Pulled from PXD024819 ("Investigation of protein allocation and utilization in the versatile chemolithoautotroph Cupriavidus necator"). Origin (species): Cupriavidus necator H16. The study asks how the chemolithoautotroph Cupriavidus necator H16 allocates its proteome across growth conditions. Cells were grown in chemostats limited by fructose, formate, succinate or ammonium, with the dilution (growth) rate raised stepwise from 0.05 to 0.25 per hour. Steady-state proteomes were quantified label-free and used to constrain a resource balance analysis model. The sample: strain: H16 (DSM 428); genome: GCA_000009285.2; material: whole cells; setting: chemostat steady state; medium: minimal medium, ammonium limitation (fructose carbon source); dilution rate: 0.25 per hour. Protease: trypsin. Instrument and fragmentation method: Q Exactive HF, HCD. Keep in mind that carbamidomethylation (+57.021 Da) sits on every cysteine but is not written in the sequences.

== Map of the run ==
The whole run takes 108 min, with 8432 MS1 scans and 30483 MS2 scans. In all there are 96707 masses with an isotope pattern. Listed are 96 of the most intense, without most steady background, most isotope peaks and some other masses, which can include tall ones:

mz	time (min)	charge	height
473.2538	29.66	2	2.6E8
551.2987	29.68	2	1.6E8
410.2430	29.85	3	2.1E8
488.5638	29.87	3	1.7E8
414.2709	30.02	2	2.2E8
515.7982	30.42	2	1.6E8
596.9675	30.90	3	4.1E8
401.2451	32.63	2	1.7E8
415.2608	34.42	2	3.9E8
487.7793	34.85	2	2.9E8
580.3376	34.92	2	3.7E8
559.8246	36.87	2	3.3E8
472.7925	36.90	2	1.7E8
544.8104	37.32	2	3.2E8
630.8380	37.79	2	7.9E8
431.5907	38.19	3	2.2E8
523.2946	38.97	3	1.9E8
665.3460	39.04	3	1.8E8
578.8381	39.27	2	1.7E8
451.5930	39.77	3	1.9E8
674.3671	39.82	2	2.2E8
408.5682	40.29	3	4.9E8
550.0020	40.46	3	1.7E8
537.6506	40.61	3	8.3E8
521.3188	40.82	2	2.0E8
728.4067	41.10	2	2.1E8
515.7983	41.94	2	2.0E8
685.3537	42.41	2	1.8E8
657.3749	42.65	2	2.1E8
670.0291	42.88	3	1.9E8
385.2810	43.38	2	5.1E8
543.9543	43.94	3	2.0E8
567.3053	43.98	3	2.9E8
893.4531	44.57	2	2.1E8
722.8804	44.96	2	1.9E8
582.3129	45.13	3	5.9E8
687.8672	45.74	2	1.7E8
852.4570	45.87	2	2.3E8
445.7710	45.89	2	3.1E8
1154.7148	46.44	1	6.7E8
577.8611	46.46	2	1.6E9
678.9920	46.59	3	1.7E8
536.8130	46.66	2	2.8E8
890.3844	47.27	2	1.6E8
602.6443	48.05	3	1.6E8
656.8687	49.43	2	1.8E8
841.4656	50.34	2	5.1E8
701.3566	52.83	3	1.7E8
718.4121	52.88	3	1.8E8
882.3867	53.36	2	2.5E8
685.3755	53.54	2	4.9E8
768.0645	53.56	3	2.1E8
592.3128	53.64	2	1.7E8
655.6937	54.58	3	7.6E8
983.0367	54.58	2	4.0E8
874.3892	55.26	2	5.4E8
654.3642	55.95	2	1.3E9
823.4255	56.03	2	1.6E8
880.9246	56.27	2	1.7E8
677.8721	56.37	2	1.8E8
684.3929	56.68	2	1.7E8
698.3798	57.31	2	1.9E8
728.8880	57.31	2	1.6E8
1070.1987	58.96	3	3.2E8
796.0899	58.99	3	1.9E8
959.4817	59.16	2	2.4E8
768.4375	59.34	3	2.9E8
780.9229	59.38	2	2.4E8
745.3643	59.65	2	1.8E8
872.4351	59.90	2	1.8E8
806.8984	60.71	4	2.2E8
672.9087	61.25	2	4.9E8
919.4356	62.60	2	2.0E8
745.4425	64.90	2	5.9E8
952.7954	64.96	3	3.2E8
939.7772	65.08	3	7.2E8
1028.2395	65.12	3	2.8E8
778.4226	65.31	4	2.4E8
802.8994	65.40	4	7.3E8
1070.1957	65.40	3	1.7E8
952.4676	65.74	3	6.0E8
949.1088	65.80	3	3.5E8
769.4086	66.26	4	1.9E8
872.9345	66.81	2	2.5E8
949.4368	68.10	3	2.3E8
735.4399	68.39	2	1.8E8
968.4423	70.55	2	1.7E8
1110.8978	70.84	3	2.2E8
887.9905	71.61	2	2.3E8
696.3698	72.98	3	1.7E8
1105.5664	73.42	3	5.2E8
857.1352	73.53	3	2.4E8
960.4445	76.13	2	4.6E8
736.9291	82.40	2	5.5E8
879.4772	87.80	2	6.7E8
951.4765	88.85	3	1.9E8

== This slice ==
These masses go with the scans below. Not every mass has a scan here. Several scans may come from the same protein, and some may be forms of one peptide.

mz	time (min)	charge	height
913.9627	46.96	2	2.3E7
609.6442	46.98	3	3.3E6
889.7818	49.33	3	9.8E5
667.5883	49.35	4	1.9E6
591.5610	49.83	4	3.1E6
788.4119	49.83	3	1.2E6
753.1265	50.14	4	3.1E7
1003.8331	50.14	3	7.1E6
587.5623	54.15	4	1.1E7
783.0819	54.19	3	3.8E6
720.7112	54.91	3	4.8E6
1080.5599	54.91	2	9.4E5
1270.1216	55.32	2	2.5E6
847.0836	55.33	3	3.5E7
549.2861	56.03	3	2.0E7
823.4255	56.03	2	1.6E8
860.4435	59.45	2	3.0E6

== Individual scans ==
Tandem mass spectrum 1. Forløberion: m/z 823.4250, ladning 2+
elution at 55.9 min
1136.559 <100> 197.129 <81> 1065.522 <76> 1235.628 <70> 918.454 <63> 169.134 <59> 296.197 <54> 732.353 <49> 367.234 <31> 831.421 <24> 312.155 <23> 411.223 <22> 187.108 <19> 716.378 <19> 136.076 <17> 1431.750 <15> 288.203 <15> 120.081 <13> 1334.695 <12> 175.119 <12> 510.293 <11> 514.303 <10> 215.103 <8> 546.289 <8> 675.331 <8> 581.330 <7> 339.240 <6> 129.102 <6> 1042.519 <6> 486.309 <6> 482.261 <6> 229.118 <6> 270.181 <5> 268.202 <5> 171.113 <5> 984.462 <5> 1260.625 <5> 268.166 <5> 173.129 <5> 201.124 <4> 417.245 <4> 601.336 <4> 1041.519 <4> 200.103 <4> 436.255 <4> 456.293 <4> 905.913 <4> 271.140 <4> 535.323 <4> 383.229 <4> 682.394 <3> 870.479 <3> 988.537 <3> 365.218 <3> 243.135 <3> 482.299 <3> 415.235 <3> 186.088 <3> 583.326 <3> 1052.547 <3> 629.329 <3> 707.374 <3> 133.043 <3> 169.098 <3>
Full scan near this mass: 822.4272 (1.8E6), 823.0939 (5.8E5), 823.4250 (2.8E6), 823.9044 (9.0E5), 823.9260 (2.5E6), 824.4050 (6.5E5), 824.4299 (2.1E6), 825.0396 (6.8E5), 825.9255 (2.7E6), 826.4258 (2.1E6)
Peaks accounted for:
175.119 y1+ +R
288.203 y2+ +L
417.245 y3+ +E
546.289 y4+ +E
675.331 y5+ +E
732.353 y6+ +G
831.421 y7+ +V
918.454 y8+ +S
1065.522 y9+ +F
1136.559 y10+ +A
1235.628 y11+ +V
1334.695 y12+ +V
1431.750 y13+ +P
716.378 y13++
215.103 b2+ +DV
312.155 b3+ +P
411.223 b4+ +V
510.293 b5+ +V
581.330 b6+ +A
707.374 y13-H2O++
187.108 a2+
383.229 a4+
482.299 a5+
169.134 internal VP-CO
171.113 internal VA
197.129 internal VP
243.135 internal EL
270.181 internal VVA
296.197 internal VPV
367.234 internal PVVA
514.303 internal PVVAF
601.336 internal PVVAFS
120.081 imm F
Best candidate: DVPVVAFSVGEEELR (99%)

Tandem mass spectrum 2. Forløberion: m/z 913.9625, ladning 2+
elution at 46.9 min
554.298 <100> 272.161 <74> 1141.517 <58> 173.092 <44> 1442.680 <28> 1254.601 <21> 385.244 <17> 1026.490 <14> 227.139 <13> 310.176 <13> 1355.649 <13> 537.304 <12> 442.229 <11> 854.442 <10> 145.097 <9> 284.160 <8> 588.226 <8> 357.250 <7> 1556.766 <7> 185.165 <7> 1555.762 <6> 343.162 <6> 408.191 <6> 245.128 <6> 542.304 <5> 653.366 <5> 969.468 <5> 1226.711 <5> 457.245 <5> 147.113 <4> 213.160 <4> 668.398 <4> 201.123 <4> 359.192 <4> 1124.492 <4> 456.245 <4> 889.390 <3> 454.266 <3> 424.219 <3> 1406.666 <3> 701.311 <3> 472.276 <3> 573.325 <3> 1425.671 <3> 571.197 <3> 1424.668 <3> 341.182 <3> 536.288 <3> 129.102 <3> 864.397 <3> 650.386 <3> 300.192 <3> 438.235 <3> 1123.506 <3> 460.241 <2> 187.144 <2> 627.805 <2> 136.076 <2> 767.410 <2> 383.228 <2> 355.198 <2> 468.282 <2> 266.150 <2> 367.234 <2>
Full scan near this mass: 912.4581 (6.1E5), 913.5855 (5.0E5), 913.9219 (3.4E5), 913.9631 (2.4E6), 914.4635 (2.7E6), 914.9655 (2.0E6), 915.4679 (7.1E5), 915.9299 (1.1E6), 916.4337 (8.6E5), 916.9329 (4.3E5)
Peaks accounted for:
147.113 y1+ +K
310.176 y2+ +Y
457.245 y3+ +F
554.298 y4+ +P
653.366 y5+ +V
767.410 y6+ +N
854.442 y7+ +S
969.468 y8+ +D
1026.490 y9+ +G
1141.517 y10+ +N[+0.9840]
1254.601 y11+ +I
627.805 y11++
1355.649 y12+ +T
1442.680 y13+ +S
1555.762 y14+ +I
173.092 b2+ +TA
272.161 b3+ +V
385.244 b4+ +I
472.276 b5+ +S
573.325 b6+ +T
129.102 y1-H2O+
536.288 y4-H2O+
1123.506 y10-H2O+
1124.492 y10-NH3+
1424.668 y13-H2O+
367.234 b4-H2O+
454.266 b5-H2O+
668.398 b7-H2O+
145.097 a2+
357.250 a4+
185.165 internal VI-CO
201.123 internal IS
213.160 internal VI
245.128 internal PF
300.192 internal VIS
408.191 internal PFY
136.076 imm Y
1425.671 y13-H2O+ isotope
1556.766 y14+ isotope
Best candidate: TAVISTIN[+0.9840]GDSNVPFYK (99%)

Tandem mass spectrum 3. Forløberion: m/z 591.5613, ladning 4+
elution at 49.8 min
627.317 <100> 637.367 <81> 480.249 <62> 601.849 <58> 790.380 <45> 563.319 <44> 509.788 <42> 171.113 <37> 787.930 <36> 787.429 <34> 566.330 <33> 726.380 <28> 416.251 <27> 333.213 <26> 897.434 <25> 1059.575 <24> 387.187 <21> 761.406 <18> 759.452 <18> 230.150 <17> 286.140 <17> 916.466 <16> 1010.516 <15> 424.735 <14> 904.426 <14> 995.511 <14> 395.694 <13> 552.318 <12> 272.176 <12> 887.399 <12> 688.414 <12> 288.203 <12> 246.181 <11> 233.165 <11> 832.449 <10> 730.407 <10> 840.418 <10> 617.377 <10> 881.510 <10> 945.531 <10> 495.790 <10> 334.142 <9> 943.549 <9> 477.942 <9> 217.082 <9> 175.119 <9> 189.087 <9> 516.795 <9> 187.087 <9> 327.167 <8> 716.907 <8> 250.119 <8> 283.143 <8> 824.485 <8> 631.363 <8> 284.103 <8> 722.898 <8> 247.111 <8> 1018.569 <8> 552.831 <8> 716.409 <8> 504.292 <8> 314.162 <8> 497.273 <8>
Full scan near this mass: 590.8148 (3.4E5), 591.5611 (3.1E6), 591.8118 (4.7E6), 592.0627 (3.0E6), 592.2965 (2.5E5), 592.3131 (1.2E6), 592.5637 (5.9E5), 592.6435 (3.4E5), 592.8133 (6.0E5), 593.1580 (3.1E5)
Peaks accounted for:
246.181 y2+ +VK
333.213 y3+ +S
480.249 y4+ +M[+15.9949]
627.317 y5+ +F
314.162 y5++
790.380 y6+ +Y
395.694 y6++
904.426 y7+ +N
171.113 b2+ +GI
286.140 b3+ +D
387.187 b4+ +T
824.485 b8+
881.510 b9+ +G
1018.569 b10+ +H
509.788 b10++
566.330 b11++ +L
601.849 b12++ +A
637.367 b13++ +A
730.407 b14++ +W
787.429 b15++ +N
416.251 y4-CH4SO+
563.319 y5-CH4SO+
726.380 y6-CH4SO+
887.399 y7-NH3+
916.466 y16-NH3++
497.273 b5-H2O+
189.087 internal DT-CO
217.082 internal DT
230.150 internal TK
334.142 internal M[+15.9949]SV
504.292 internal PLVGH
617.377 internal PLVGHL
787.930 b15++ isotope
Best candidate: GIDTKPLVGHLAAWNYFM[+15.9949]SVK (99%)

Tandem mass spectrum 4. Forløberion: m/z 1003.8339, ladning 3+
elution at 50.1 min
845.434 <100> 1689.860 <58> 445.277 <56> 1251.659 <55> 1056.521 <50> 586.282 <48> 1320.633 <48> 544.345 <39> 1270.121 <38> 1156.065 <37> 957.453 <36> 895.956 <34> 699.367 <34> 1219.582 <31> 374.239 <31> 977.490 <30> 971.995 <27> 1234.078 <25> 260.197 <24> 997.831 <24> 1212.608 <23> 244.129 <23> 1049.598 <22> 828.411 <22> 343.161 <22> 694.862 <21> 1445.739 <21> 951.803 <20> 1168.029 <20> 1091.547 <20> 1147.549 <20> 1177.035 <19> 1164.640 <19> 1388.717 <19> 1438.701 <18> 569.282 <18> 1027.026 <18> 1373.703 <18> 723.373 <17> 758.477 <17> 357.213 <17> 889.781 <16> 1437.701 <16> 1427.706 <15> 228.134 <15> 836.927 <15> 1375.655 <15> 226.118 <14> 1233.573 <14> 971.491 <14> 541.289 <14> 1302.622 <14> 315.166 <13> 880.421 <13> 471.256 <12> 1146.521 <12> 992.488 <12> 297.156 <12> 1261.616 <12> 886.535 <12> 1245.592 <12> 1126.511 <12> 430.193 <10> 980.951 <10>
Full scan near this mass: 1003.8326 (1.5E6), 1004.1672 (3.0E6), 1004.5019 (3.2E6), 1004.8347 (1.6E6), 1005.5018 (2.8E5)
Peaks accounted for:
260.197 y2+ +IK
374.239 y3+ +N
445.277 y4+ +A
544.345 y5+ +V
758.477 y7+ +TI
886.535 y8+ +Q
1049.598 y9+ +Y
1251.659 y11+ +SD
1388.717 y12+ +H
694.862 y12++
1445.739 y13+ +G
723.373 y13++
1689.860 y15+ +PF
845.434 y15++
895.956 y16++ +T
977.490 y17++ +Y
1027.026 y18++ +V
1091.547 y19++ +E
1156.065 y20++ +E
1212.608 y21++ +I
1270.121 y22++ +D
951.803 y25+++ +ADK
228.134 b3+ +GVA
343.161 b4+ +D
471.256 b5+ +K
586.282 b6+ +D
699.367 b7+ +I
828.411 b8+ +E
957.453 b9+ +E
1056.521 b10+ +V
1219.582 b11+ +Y
1320.633 b12+ +T
980.951 b18++
1126.511 b20++ +YQ
1177.035 b21++ +T
1233.573 b22++ +I
1375.655 b25++ +VAN
357.213 y3-NH3+
836.927 y15-NH3++
1147.549 y20-NH3++
1261.616 y22-NH3++
1302.622 b12-H2O+
1168.029 b21-H2O++
315.166 a4+
997.831 p-H2O+++
244.129 internal DK
430.193 internal ADKD
1234.078 b22++ isotope
Best candidate: GVADKDIEEVYTPFGHSDYQTIVANIK (99%)

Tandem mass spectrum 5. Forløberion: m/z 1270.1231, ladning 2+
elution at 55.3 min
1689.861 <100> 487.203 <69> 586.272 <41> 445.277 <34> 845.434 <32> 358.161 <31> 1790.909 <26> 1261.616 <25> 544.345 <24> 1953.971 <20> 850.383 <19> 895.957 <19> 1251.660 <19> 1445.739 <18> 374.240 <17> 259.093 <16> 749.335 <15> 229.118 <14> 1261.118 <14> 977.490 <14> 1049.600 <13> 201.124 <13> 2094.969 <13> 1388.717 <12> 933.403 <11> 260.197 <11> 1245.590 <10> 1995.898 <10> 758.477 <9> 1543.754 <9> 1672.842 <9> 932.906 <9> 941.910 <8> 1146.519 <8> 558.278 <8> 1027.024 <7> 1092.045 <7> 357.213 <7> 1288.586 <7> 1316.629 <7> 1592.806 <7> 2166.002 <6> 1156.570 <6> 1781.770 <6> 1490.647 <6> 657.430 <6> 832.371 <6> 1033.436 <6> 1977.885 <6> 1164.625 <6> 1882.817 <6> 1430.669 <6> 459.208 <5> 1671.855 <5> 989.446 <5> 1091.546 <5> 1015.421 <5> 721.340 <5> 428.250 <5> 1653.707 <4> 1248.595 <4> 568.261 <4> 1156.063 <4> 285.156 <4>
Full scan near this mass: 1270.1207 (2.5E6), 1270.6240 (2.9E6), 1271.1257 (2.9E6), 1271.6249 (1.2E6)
Against scan 4, this peptide measures about 470.25 Da lighter. Recurring here: scan 4's y13+, y15+, y15++, y16++, y17++, y18++, y19++ and y20++. Moved by the same mass: scan 4's b7+ to 229.118 (b2+ here), b8+ to 358.161 (b3+ here), b9+ to 487.203 (b4+ here), b10+ to 586.272 (b5+ here), b11+ to 749.335 (b6+ here).
Peaks accounted for:
260.197 y2+ +IK
374.240 y3+ +N
445.277 y4+ +A
544.345 y5+ +V
657.430 y6+ +I
758.477 y7+ +T
1049.600 y9+ +YQ
1164.625 y10+ +D
1251.660 y11+ +S
1388.717 y12+ +H
1445.739 y13+ +G
1592.806 y14+ +F
1689.861 y15+ +P
845.434 y15++
1790.909 y16+ +T
895.957 y16++
1953.971 y17+ +Y
977.490 y17++
1027.024 y18++ +V
1091.546 y19++ +E
1156.063 y20++ +E
229.118 b2+ +DI
358.161 b3+ +E
487.203 b4+ +E
586.272 b5+ +V
749.335 b6+ +Y
850.383 b7+ +T
1288.586 b11+
1490.647 b13+ +SD
1653.707 b14+ +Y
1781.770 b15+ +Q
1882.817 b16+ +T
941.910 b16++
1995.898 b17+ +I
2094.969 b18+ +V
2166.002 b19+ +A
357.213 y3-NH3+
428.250 y4-NH3+
1671.855 y15-H2O+
1672.842 y15-NH3+
568.261 b5-H2O+
832.371 b7-H2O+
932.906 b16-H2O++
933.403 b16-NH3++
1977.885 b17-H2O+
989.446 b17-H2O++
201.124 a2+
459.208 a4+
558.278 a5+
721.340 a6+
1261.118 p-H2O++
1261.616 p-NH3++
259.093 internal EE
285.156 internal VAN
1092.045 y19++ isotope
1156.570 y20++ isotope
Best candidate: DIEEVYTPFGHSDYQTIVANIK (99%)

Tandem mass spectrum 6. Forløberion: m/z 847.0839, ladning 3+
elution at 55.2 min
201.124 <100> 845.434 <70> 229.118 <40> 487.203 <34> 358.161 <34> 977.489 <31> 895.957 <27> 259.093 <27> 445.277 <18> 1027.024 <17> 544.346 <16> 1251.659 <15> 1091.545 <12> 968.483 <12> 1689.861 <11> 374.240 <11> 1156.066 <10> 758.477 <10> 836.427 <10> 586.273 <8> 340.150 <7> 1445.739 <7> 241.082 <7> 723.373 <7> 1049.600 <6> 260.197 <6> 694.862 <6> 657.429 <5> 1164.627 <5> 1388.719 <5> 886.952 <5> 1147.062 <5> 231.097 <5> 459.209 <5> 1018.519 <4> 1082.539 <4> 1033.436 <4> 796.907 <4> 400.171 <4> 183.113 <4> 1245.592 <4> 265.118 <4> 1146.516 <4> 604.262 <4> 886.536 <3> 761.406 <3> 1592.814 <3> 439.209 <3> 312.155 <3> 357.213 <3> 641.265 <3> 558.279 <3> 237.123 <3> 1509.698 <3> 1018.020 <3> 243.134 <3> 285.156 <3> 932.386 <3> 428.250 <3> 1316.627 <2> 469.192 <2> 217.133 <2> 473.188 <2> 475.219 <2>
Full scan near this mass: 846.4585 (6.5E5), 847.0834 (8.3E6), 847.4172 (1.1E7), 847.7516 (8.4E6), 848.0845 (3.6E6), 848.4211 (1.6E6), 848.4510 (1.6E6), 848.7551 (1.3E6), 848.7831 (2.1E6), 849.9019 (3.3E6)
The same neutral mass as scan 5, in a different charge state and at about the same time. Recurring here: scan 5's y14+, y15+, y15++, y16++, y17++, y18++, y19++ and y20++.
Peaks accounted for:
260.197 y2+ +IK
374.240 y3+ +N
445.277 y4+ +A
544.346 y5+ +V
657.429 y6+ +I
758.477 y7+ +T
886.536 y8+ +Q
1049.600 y9+ +Y
1164.627 y10+ +D
1251.659 y11+ +S
1388.719 y12+ +H
694.862 y12++
1445.739 y13+ +G
723.373 y13++
1592.814 y14+ +F
796.907 y14++
1689.861 y15+ +P
845.434 y15++
895.957 y16++ +T
977.489 y17++ +Y
1027.024 y18++ +V
1091.545 y19++ +E
1156.066 y20++ +E
229.118 b2+ +DI
358.161 b3+ +E
487.203 b4+ +E
586.273 b5+ +V
357.213 y3-NH3+
428.250 y4-NH3+
836.427 y15-H2O++
886.952 y16-H2O++
968.483 y17-H2O++
1018.020 y18-H2O++
1018.519 y18-NH3++
1082.539 y19-H2O++
1147.062 y20-H2O++
340.150 b3-H2O+
469.192 b4-H2O+
201.124 a2+
459.209 a4+
558.279 a5+
231.097 internal EE-CO
237.123 internal YT-CO
241.082 internal EE-H2O
243.134 internal IE
259.093 internal EE
265.118 internal YT
285.156 internal VAN
439.209 internal PFGH
641.265 internal PFGHSD
Best candidate: DIEEVYTPFGHSDYQTIVANIK (99%)

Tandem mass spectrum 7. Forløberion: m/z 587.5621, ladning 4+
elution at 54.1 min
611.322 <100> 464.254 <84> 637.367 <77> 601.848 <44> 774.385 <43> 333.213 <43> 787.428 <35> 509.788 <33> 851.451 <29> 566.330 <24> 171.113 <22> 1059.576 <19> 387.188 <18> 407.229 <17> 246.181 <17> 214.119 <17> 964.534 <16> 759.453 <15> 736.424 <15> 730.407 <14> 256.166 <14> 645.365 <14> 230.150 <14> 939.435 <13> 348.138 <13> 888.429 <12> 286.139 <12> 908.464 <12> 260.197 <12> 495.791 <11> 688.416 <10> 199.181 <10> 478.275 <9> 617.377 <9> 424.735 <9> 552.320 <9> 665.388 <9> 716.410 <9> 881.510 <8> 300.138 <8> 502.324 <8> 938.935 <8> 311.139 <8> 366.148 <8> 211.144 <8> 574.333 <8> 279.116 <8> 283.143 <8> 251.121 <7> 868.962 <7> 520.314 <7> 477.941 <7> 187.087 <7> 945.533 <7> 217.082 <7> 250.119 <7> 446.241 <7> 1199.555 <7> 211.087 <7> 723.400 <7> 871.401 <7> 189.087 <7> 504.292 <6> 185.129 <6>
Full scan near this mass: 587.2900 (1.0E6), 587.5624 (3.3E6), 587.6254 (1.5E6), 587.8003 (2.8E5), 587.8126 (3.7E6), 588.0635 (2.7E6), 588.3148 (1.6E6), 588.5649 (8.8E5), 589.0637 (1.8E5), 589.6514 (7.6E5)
Compared with scan 3, the neutral mass is about 16.00 Da lighter. The peaks in common include that scan's b10++, b11++, b12++, b13++, b14++, b15++, y2+ and y3+. Moved by the same mass: scan 3's y4+ to 464.254, y5+ to 611.322, y6+ to 774.385, y7+ to 888.429.
Peaks accounted for:
246.181 y2+ +VK
333.213 y3+ +S
464.254 y4+ +M
611.322 y5+ +F
774.385 y6+ +Y
888.429 y7+ +N
171.113 b2+ +GI
286.139 b3+ +D
387.188 b4+ +T
881.510 b9+
509.788 b10++ +H
566.330 b11++ +L
601.848 b12++ +A
637.367 b13++ +A
730.407 b14++ +W
787.428 b15++ +N
868.962 b16++ +Y
446.241 y4-H2O+
871.401 y7-NH3+
1199.555 y10-NH3+
908.464 y16-NH3++
185.129 internal LA
189.087 internal DT-CO
211.144 internal PL
217.082 internal DT
230.150 internal TK
251.121 internal FM-CO
256.166 internal LAA
279.116 internal FM
283.143 internal YF-CO
311.139 internal YF
348.138 internal FMS-H2O
366.148 internal FMS
504.292 internal PLVGH
617.377 internal PLVGHL
Best candidate: GIDTKPLVGHLAAWNYFMSVK (99%)
Probable second peptide in the scan: GGVFSNSM[+15.9949]IDAYIELK/3 at m/z 587.29, with b3+ 214.119, y2+ 260.197, y4+ 502.324, y5+ 665.388, y6+ 736.424, y7+ 851.451, y8+ 964.534

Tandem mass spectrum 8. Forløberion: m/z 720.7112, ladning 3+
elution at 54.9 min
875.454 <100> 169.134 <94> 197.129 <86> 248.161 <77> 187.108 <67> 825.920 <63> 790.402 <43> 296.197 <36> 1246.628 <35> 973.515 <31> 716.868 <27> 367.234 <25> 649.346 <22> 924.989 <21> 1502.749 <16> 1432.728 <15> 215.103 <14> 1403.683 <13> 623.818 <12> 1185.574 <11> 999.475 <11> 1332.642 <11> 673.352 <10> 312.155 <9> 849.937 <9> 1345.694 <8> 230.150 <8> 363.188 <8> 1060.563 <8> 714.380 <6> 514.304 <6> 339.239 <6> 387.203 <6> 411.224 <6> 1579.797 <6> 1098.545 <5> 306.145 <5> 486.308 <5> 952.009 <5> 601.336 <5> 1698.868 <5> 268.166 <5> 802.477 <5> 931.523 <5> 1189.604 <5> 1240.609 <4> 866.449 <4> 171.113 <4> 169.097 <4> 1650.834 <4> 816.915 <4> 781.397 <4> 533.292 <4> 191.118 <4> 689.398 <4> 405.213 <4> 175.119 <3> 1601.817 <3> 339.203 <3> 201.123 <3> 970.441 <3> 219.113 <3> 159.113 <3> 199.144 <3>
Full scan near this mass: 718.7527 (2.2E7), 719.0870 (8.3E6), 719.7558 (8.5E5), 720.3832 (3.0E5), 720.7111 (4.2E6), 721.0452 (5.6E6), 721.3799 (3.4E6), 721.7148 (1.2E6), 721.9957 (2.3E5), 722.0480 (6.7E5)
Relative to scan 1, this peptide measures about 514.28 Da heavier. The peaks in common include that scan's b2+, b3+ and b4+. Shifted by that mass: that scan's y1+ to 689.398 (y6+ here), y2+ to 802.477 (y7+ here), y3+ to 931.523 (y8+ here), y4+ to 1060.563 (y9+ here), y5+ to 1189.604 (y10+ here).
Peaks accounted for:
248.161 y2+ +TK
363.188 y3+ +D
533.292 y5+ +GI
689.398 y6+ +R
802.477 y7+ +L
931.523 y8+ +E
1060.563 y9+ +E
1189.604 y10+ +E
1246.628 y11+ +G
623.818 y11++
1345.694 y12+ +V
673.352 y12++
1432.728 y13+ +S
716.868 y13++
1579.797 y14+ +F
790.402 y14++
1650.834 y15+ +A
825.920 y15++
875.454 y16++ +V
924.989 y17++ +V
973.515 y18++ +P
649.346 y18+++
215.103 b2+ +DV
312.155 b3+ +P
411.224 b4+ +V
230.150 y2-H2O+
781.397 y14-H2O++
816.915 y15-H2O++
866.449 y16-H2O++
187.108 a2+
169.134 internal VP-CO
171.113 internal VA
191.118 internal AF-CO
197.129 internal VP
199.144 internal VV
219.113 internal AF
296.197 internal VPV
306.145 internal AFS
367.234 internal PVVA
405.213 internal VAFS
514.304 internal PVVAF
601.336 internal PVVAFS
Best candidate: DVPVVAFSVGEEELRGIDTK (99%)

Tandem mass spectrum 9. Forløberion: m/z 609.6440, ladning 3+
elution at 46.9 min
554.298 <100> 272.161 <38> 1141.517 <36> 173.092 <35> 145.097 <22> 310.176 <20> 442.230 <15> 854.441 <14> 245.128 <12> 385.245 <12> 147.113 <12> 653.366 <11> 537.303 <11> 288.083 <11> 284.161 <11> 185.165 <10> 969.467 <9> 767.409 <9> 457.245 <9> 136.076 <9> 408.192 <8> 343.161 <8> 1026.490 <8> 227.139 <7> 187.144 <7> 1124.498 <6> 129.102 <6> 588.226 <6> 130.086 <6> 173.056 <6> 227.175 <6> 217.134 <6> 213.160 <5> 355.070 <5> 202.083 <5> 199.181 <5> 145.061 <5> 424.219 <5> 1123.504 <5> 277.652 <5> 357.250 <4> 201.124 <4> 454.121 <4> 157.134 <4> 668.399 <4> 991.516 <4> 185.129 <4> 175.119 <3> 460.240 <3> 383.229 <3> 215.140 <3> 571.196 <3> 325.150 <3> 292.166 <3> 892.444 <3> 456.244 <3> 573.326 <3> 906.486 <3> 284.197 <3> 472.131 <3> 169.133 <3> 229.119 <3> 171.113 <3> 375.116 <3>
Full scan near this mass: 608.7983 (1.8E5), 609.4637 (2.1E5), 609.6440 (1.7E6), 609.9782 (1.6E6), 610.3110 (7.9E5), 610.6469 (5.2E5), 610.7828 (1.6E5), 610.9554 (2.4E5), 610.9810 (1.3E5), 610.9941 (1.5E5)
Same neutral mass as scan 2, in a different charge state and at about the same time. Recurring here: that scan's y3+, y4+, y5+, y6+, y7+, y8+, y9+ and y10+.
Peaks accounted for:
147.113 y1+ +K
310.176 y2+ +Y
457.245 y3+ +F
554.298 y4+ +P
277.652 y4++
653.366 y5+ +V
767.409 y6+ +N
854.441 y7+ +S
969.467 y8+ +D
1026.490 y9+ +G
1141.517 y10+ +N[+0.9840]
173.092 b2+ +TA
272.161 b3+ +V
385.245 b4+ +I
573.326 b6+ +ST
129.102 y1-H2O+
130.086 y1-NH3+
292.166 y2-H2O+
1123.504 y10-H2O+
1124.498 y10-NH3+
668.399 b7-H2O+
145.097 a2+
357.250 a4+
145.061 internal N[+0.9840]G-CO
171.113 internal AV
173.056 internal N[+0.9840]G
185.165 internal VI-CO
187.144 internal TI-CO
201.124 internal IS
202.083 internal SN
213.160 internal VI
215.140 internal TI
217.134 internal PF-CO
229.119 internal IN[+0.9840]
245.128 internal PF
284.197 internal AVI
288.083 internal N[+0.9840]GD
375.116 internal N[+0.9840]GDS
408.192 internal PFY
136.076 imm Y
Best candidate: TAVISTIN[+0.9840]GDSNVPFYK (99%)

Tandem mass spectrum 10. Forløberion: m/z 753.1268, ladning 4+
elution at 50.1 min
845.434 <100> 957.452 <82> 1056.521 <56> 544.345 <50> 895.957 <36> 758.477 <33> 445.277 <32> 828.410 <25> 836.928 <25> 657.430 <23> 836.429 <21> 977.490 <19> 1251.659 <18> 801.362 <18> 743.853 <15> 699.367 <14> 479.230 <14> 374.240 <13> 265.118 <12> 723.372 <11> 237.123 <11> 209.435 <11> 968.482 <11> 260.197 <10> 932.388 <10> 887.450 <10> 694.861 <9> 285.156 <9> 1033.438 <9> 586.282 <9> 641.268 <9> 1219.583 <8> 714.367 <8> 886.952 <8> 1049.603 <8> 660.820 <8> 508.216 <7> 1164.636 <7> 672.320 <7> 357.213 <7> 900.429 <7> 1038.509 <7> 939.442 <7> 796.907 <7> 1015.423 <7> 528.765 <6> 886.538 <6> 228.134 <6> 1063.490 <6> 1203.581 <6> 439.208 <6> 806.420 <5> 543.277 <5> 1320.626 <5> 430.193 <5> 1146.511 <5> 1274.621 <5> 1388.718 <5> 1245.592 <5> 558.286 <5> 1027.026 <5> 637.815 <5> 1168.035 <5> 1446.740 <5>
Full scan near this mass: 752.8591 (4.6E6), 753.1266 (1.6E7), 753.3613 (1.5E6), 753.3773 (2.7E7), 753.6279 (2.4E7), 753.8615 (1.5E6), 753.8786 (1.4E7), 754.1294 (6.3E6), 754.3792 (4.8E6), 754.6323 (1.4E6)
The same neutral mass as scan 4, at another charge and at about the same time. The peaks in common include scan 4's y11+, y12+, y12++, y13++, y15++, y16++, y17++ and y18++.
Peaks accounted for:
260.197 y2+ +IK
374.240 y3+ +N
445.277 y4+ +A
544.345 y5+ +V
657.430 y6+ +I
758.477 y7+ +T
886.538 y8+ +Q
1049.603 y9+ +Y
1164.636 y10+ +D
1251.659 y11+ +S
1388.718 y12+ +H
694.861 y12++
723.372 y13++ +G
796.907 y14++ +F
845.434 y15++ +P
895.957 y16++ +T
977.490 y17++ +Y
1027.026 y18++ +V
228.134 b3+ +GVA
586.282 b6+ +DKD
699.367 b7+ +I
828.410 b8+ +E
957.452 b9+ +E
479.230 b9++
1056.521 b10+ +V
528.765 b10++
1219.583 b11+ +Y
1320.626 b12+ +T
660.820 b12++
357.213 y3-NH3+
714.367 y13-H2O++
836.429 y15-H2O++
836.928 y15-NH3++
886.952 y16-H2O++
887.450 y16-NH3++
968.482 y17-H2O++
939.442 b9-H2O+
1038.509 b10-H2O+
1168.035 b21-H2O++
558.286 a6+
237.123 internal YT-CO
265.118 internal YT
285.156 internal VAN
430.193 internal ADKD
439.208 internal PFGH
641.268 internal PFGHSD
Best candidate: GVADKDIEEVYTPFGHSDYQTIVANIK (99%)

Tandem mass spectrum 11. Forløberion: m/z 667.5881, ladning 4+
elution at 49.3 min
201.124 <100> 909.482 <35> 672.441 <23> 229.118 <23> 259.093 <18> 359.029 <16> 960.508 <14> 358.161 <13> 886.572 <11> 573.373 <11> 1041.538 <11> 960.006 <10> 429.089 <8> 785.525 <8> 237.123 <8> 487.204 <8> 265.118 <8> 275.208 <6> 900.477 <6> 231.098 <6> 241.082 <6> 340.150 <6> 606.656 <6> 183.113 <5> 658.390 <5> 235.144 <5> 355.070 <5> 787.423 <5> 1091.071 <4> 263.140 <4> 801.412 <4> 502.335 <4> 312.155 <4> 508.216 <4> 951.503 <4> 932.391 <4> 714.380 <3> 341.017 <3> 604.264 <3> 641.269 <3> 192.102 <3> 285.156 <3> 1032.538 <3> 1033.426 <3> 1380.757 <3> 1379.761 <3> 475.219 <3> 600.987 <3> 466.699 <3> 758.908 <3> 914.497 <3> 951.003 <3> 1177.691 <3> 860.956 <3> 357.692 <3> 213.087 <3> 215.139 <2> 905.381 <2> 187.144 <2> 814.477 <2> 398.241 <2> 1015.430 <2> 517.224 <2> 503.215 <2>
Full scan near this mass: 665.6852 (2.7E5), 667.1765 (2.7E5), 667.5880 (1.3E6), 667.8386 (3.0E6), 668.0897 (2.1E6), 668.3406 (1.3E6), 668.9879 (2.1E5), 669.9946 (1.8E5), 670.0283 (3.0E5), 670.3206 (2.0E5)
Compared with scan 5, the neutral mass is about 128.09 Da heavier. Recurring here: that scan's b2+, b3+ and b4+. Shifted by that mass: scan 5's y3+ to 502.335 (y4+ here), y4+ to 573.373 (y5+ here), y5+ to 672.441 (y6+ here), y6+ to 785.525 (y7+ here), y7+ to 886.572 (y8+ here).
Peaks accounted for:
275.208 y2+ +KK
502.335 y4+ +NI
573.373 y5+ +A
672.441 y6+ +V
785.525 y7+ +I
886.572 y8+ +T
1177.691 y10+ +YQ
1379.761 y12+ +SD
758.908 y13++ +H
787.423 y14++ +G
860.956 y15++ +F
909.482 y16++ +P
606.656 y16+++
960.006 y17++ +T
1041.538 y18++ +Y
1091.071 y19++ +V
229.118 b2+ +DI
358.161 b3+ +E
487.204 b4+ +E
900.477 y16-H2O++
951.003 y17-H2O++
1032.538 y18-H2O++
340.150 b3-H2O+
201.124 a2+
187.144 internal TI-CO
215.139 internal TI
231.098 internal EE-CO
235.144 internal VY-CO
237.123 internal YT-CO
241.082 internal EE-H2O
259.093 internal EE
263.140 internal VY
265.118 internal YT
285.156 internal VAN
398.241 internal IVAN
641.269 internal PFGHSD
951.503 y17-H2O++ isotope
960.508 y17++ isotope
1380.757 y12+ isotope
Best candidate: DIEEVYTPFGHSDYQTIVANIKK (99%)

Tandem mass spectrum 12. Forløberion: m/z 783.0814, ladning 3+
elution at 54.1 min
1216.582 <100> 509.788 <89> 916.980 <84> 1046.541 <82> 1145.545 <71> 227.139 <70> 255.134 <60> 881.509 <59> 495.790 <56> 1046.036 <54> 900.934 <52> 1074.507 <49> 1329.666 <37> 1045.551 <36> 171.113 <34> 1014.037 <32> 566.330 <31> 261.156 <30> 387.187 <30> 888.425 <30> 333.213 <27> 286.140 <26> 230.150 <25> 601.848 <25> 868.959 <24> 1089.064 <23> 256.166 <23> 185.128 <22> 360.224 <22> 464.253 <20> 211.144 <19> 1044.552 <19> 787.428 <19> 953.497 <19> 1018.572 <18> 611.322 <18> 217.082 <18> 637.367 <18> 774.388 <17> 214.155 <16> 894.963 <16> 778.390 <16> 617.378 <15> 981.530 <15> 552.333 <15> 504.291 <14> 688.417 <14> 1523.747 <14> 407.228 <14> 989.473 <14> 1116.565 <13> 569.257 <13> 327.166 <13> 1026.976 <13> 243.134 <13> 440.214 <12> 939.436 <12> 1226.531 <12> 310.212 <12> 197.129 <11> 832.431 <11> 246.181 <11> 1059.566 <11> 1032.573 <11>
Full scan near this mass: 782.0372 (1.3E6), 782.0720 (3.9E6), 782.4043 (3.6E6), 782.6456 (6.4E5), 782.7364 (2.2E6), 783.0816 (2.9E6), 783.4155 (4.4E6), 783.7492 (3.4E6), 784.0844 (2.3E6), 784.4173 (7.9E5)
Same neutral mass as scan 7, at another charge and at about the same time. Recurring here: that scan's b15++, b16++, y2+, y3+, y4+, y5+, y6+ and y7+.
Peaks accounted for:
246.181 y2+ +VK
333.213 y3+ +S
464.253 y4+ +M
611.322 y5+ +F
774.388 y6+ +Y
888.425 y7+ +N
1074.507 y8+ +W
1145.545 y9+ +A
1216.582 y10+ +A
1329.666 y11+ +L
1523.747 y13+ +GH
916.980 y16++ +PLV
1089.064 y19++ +DTK
171.113 b2+ +GI
286.140 b3+ +D
387.187 b4+ +T
881.509 b9+
1018.572 b10+ +H
509.788 b10++
566.330 b11++ +L
601.848 b12++ +A
637.367 b13++ +A
787.428 b15++ +WN
868.959 b16++ +Y
185.128 internal LA
211.144 internal PL
217.082 internal DT
230.150 internal TK
256.166 internal LAA
310.212 internal PLV
504.291 internal PLVGH
617.378 internal PLVGHL
Best candidate: GIDTKPLVGHLAAWNYFMSVK (99%)

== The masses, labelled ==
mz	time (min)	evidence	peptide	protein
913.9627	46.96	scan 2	TAVISTIN[+0.9840]GDSNVPFYK	Urea ABC transporter substrate-binding protein (A0A1U9UKT3)
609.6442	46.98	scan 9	TAVISTIN[+0.9840]GDSNVPFYK	Urea ABC transporter substrate-binding protein (A0A1U9UKT3)
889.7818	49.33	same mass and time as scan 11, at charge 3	DIEEVYTPFGHSDYQTIVANIKK	Urea ABC transporter substrate-binding protein (A0A1U9UKT3)
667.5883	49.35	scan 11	DIEEVYTPFGHSDYQTIVANIKK	Urea ABC transporter substrate-binding protein (A0A1U9UKT3)
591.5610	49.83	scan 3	GIDTKPLVGHLAAWNYFM[+15.9949]SVK	Urea ABC transporter substrate-binding protein (A0A1U9UKT3)
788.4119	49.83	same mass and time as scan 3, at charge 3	GIDTKPLVGHLAAWNYFM[+15.9949]SVK	Urea ABC transporter substrate-binding protein (A0A1U9UKT3)
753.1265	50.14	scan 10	GVADKDIEEVYTPFGHSDYQTIVANIK	Urea ABC transporter substrate-binding protein (A0A1U9UKT3)
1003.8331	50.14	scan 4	GVADKDIEEVYTPFGHSDYQTIVANIK	Urea ABC transporter substrate-binding protein (A0A1U9UKT3)
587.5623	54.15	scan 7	GIDTKPLVGHLAAWNYFMSVK	Urea ABC transporter substrate-binding protein (A0A1U9UKT3)
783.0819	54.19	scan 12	GIDTKPLVGHLAAWNYFMSVK	Urea ABC transporter substrate-binding protein (A0A1U9UKT3)
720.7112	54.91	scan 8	DVPVVAFSVGEEELRGIDTK	Urea ABC transporter substrate-binding protein (A0A1U9UKT3)
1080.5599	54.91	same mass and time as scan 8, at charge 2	DVPVVAFSVGEEELRGIDTK	Urea ABC transporter substrate-binding protein (A0A1U9UKT3)
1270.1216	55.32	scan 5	DIEEVYTPFGHSDYQTIVANIK	Urea ABC transporter substrate-binding protein (A0A1U9UKT3)
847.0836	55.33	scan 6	DIEEVYTPFGHSDYQTIVANIK	Urea ABC transporter substrate-binding protein (A0A1U9UKT3)
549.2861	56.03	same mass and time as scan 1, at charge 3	DVPVVAFSVGEEELR	Urea ABC transporter substrate-binding protein (A0A1U9UKT3)
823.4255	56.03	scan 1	DVPVVAFSVGEEELR	Urea ABC transporter substrate-binding protein (A0A1U9UKT3)
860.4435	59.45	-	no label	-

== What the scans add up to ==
- Scans 1, 2, 3, 4, 5, 6, 7, 8, 9, 10, 11 and 12: 7 peptides of Urea ABC transporter substrate-binding protein (BJN34_05700, A0A1U9UKT3). These scans cover residues 195-222, 229-245 and 256-291 of its 418 residues.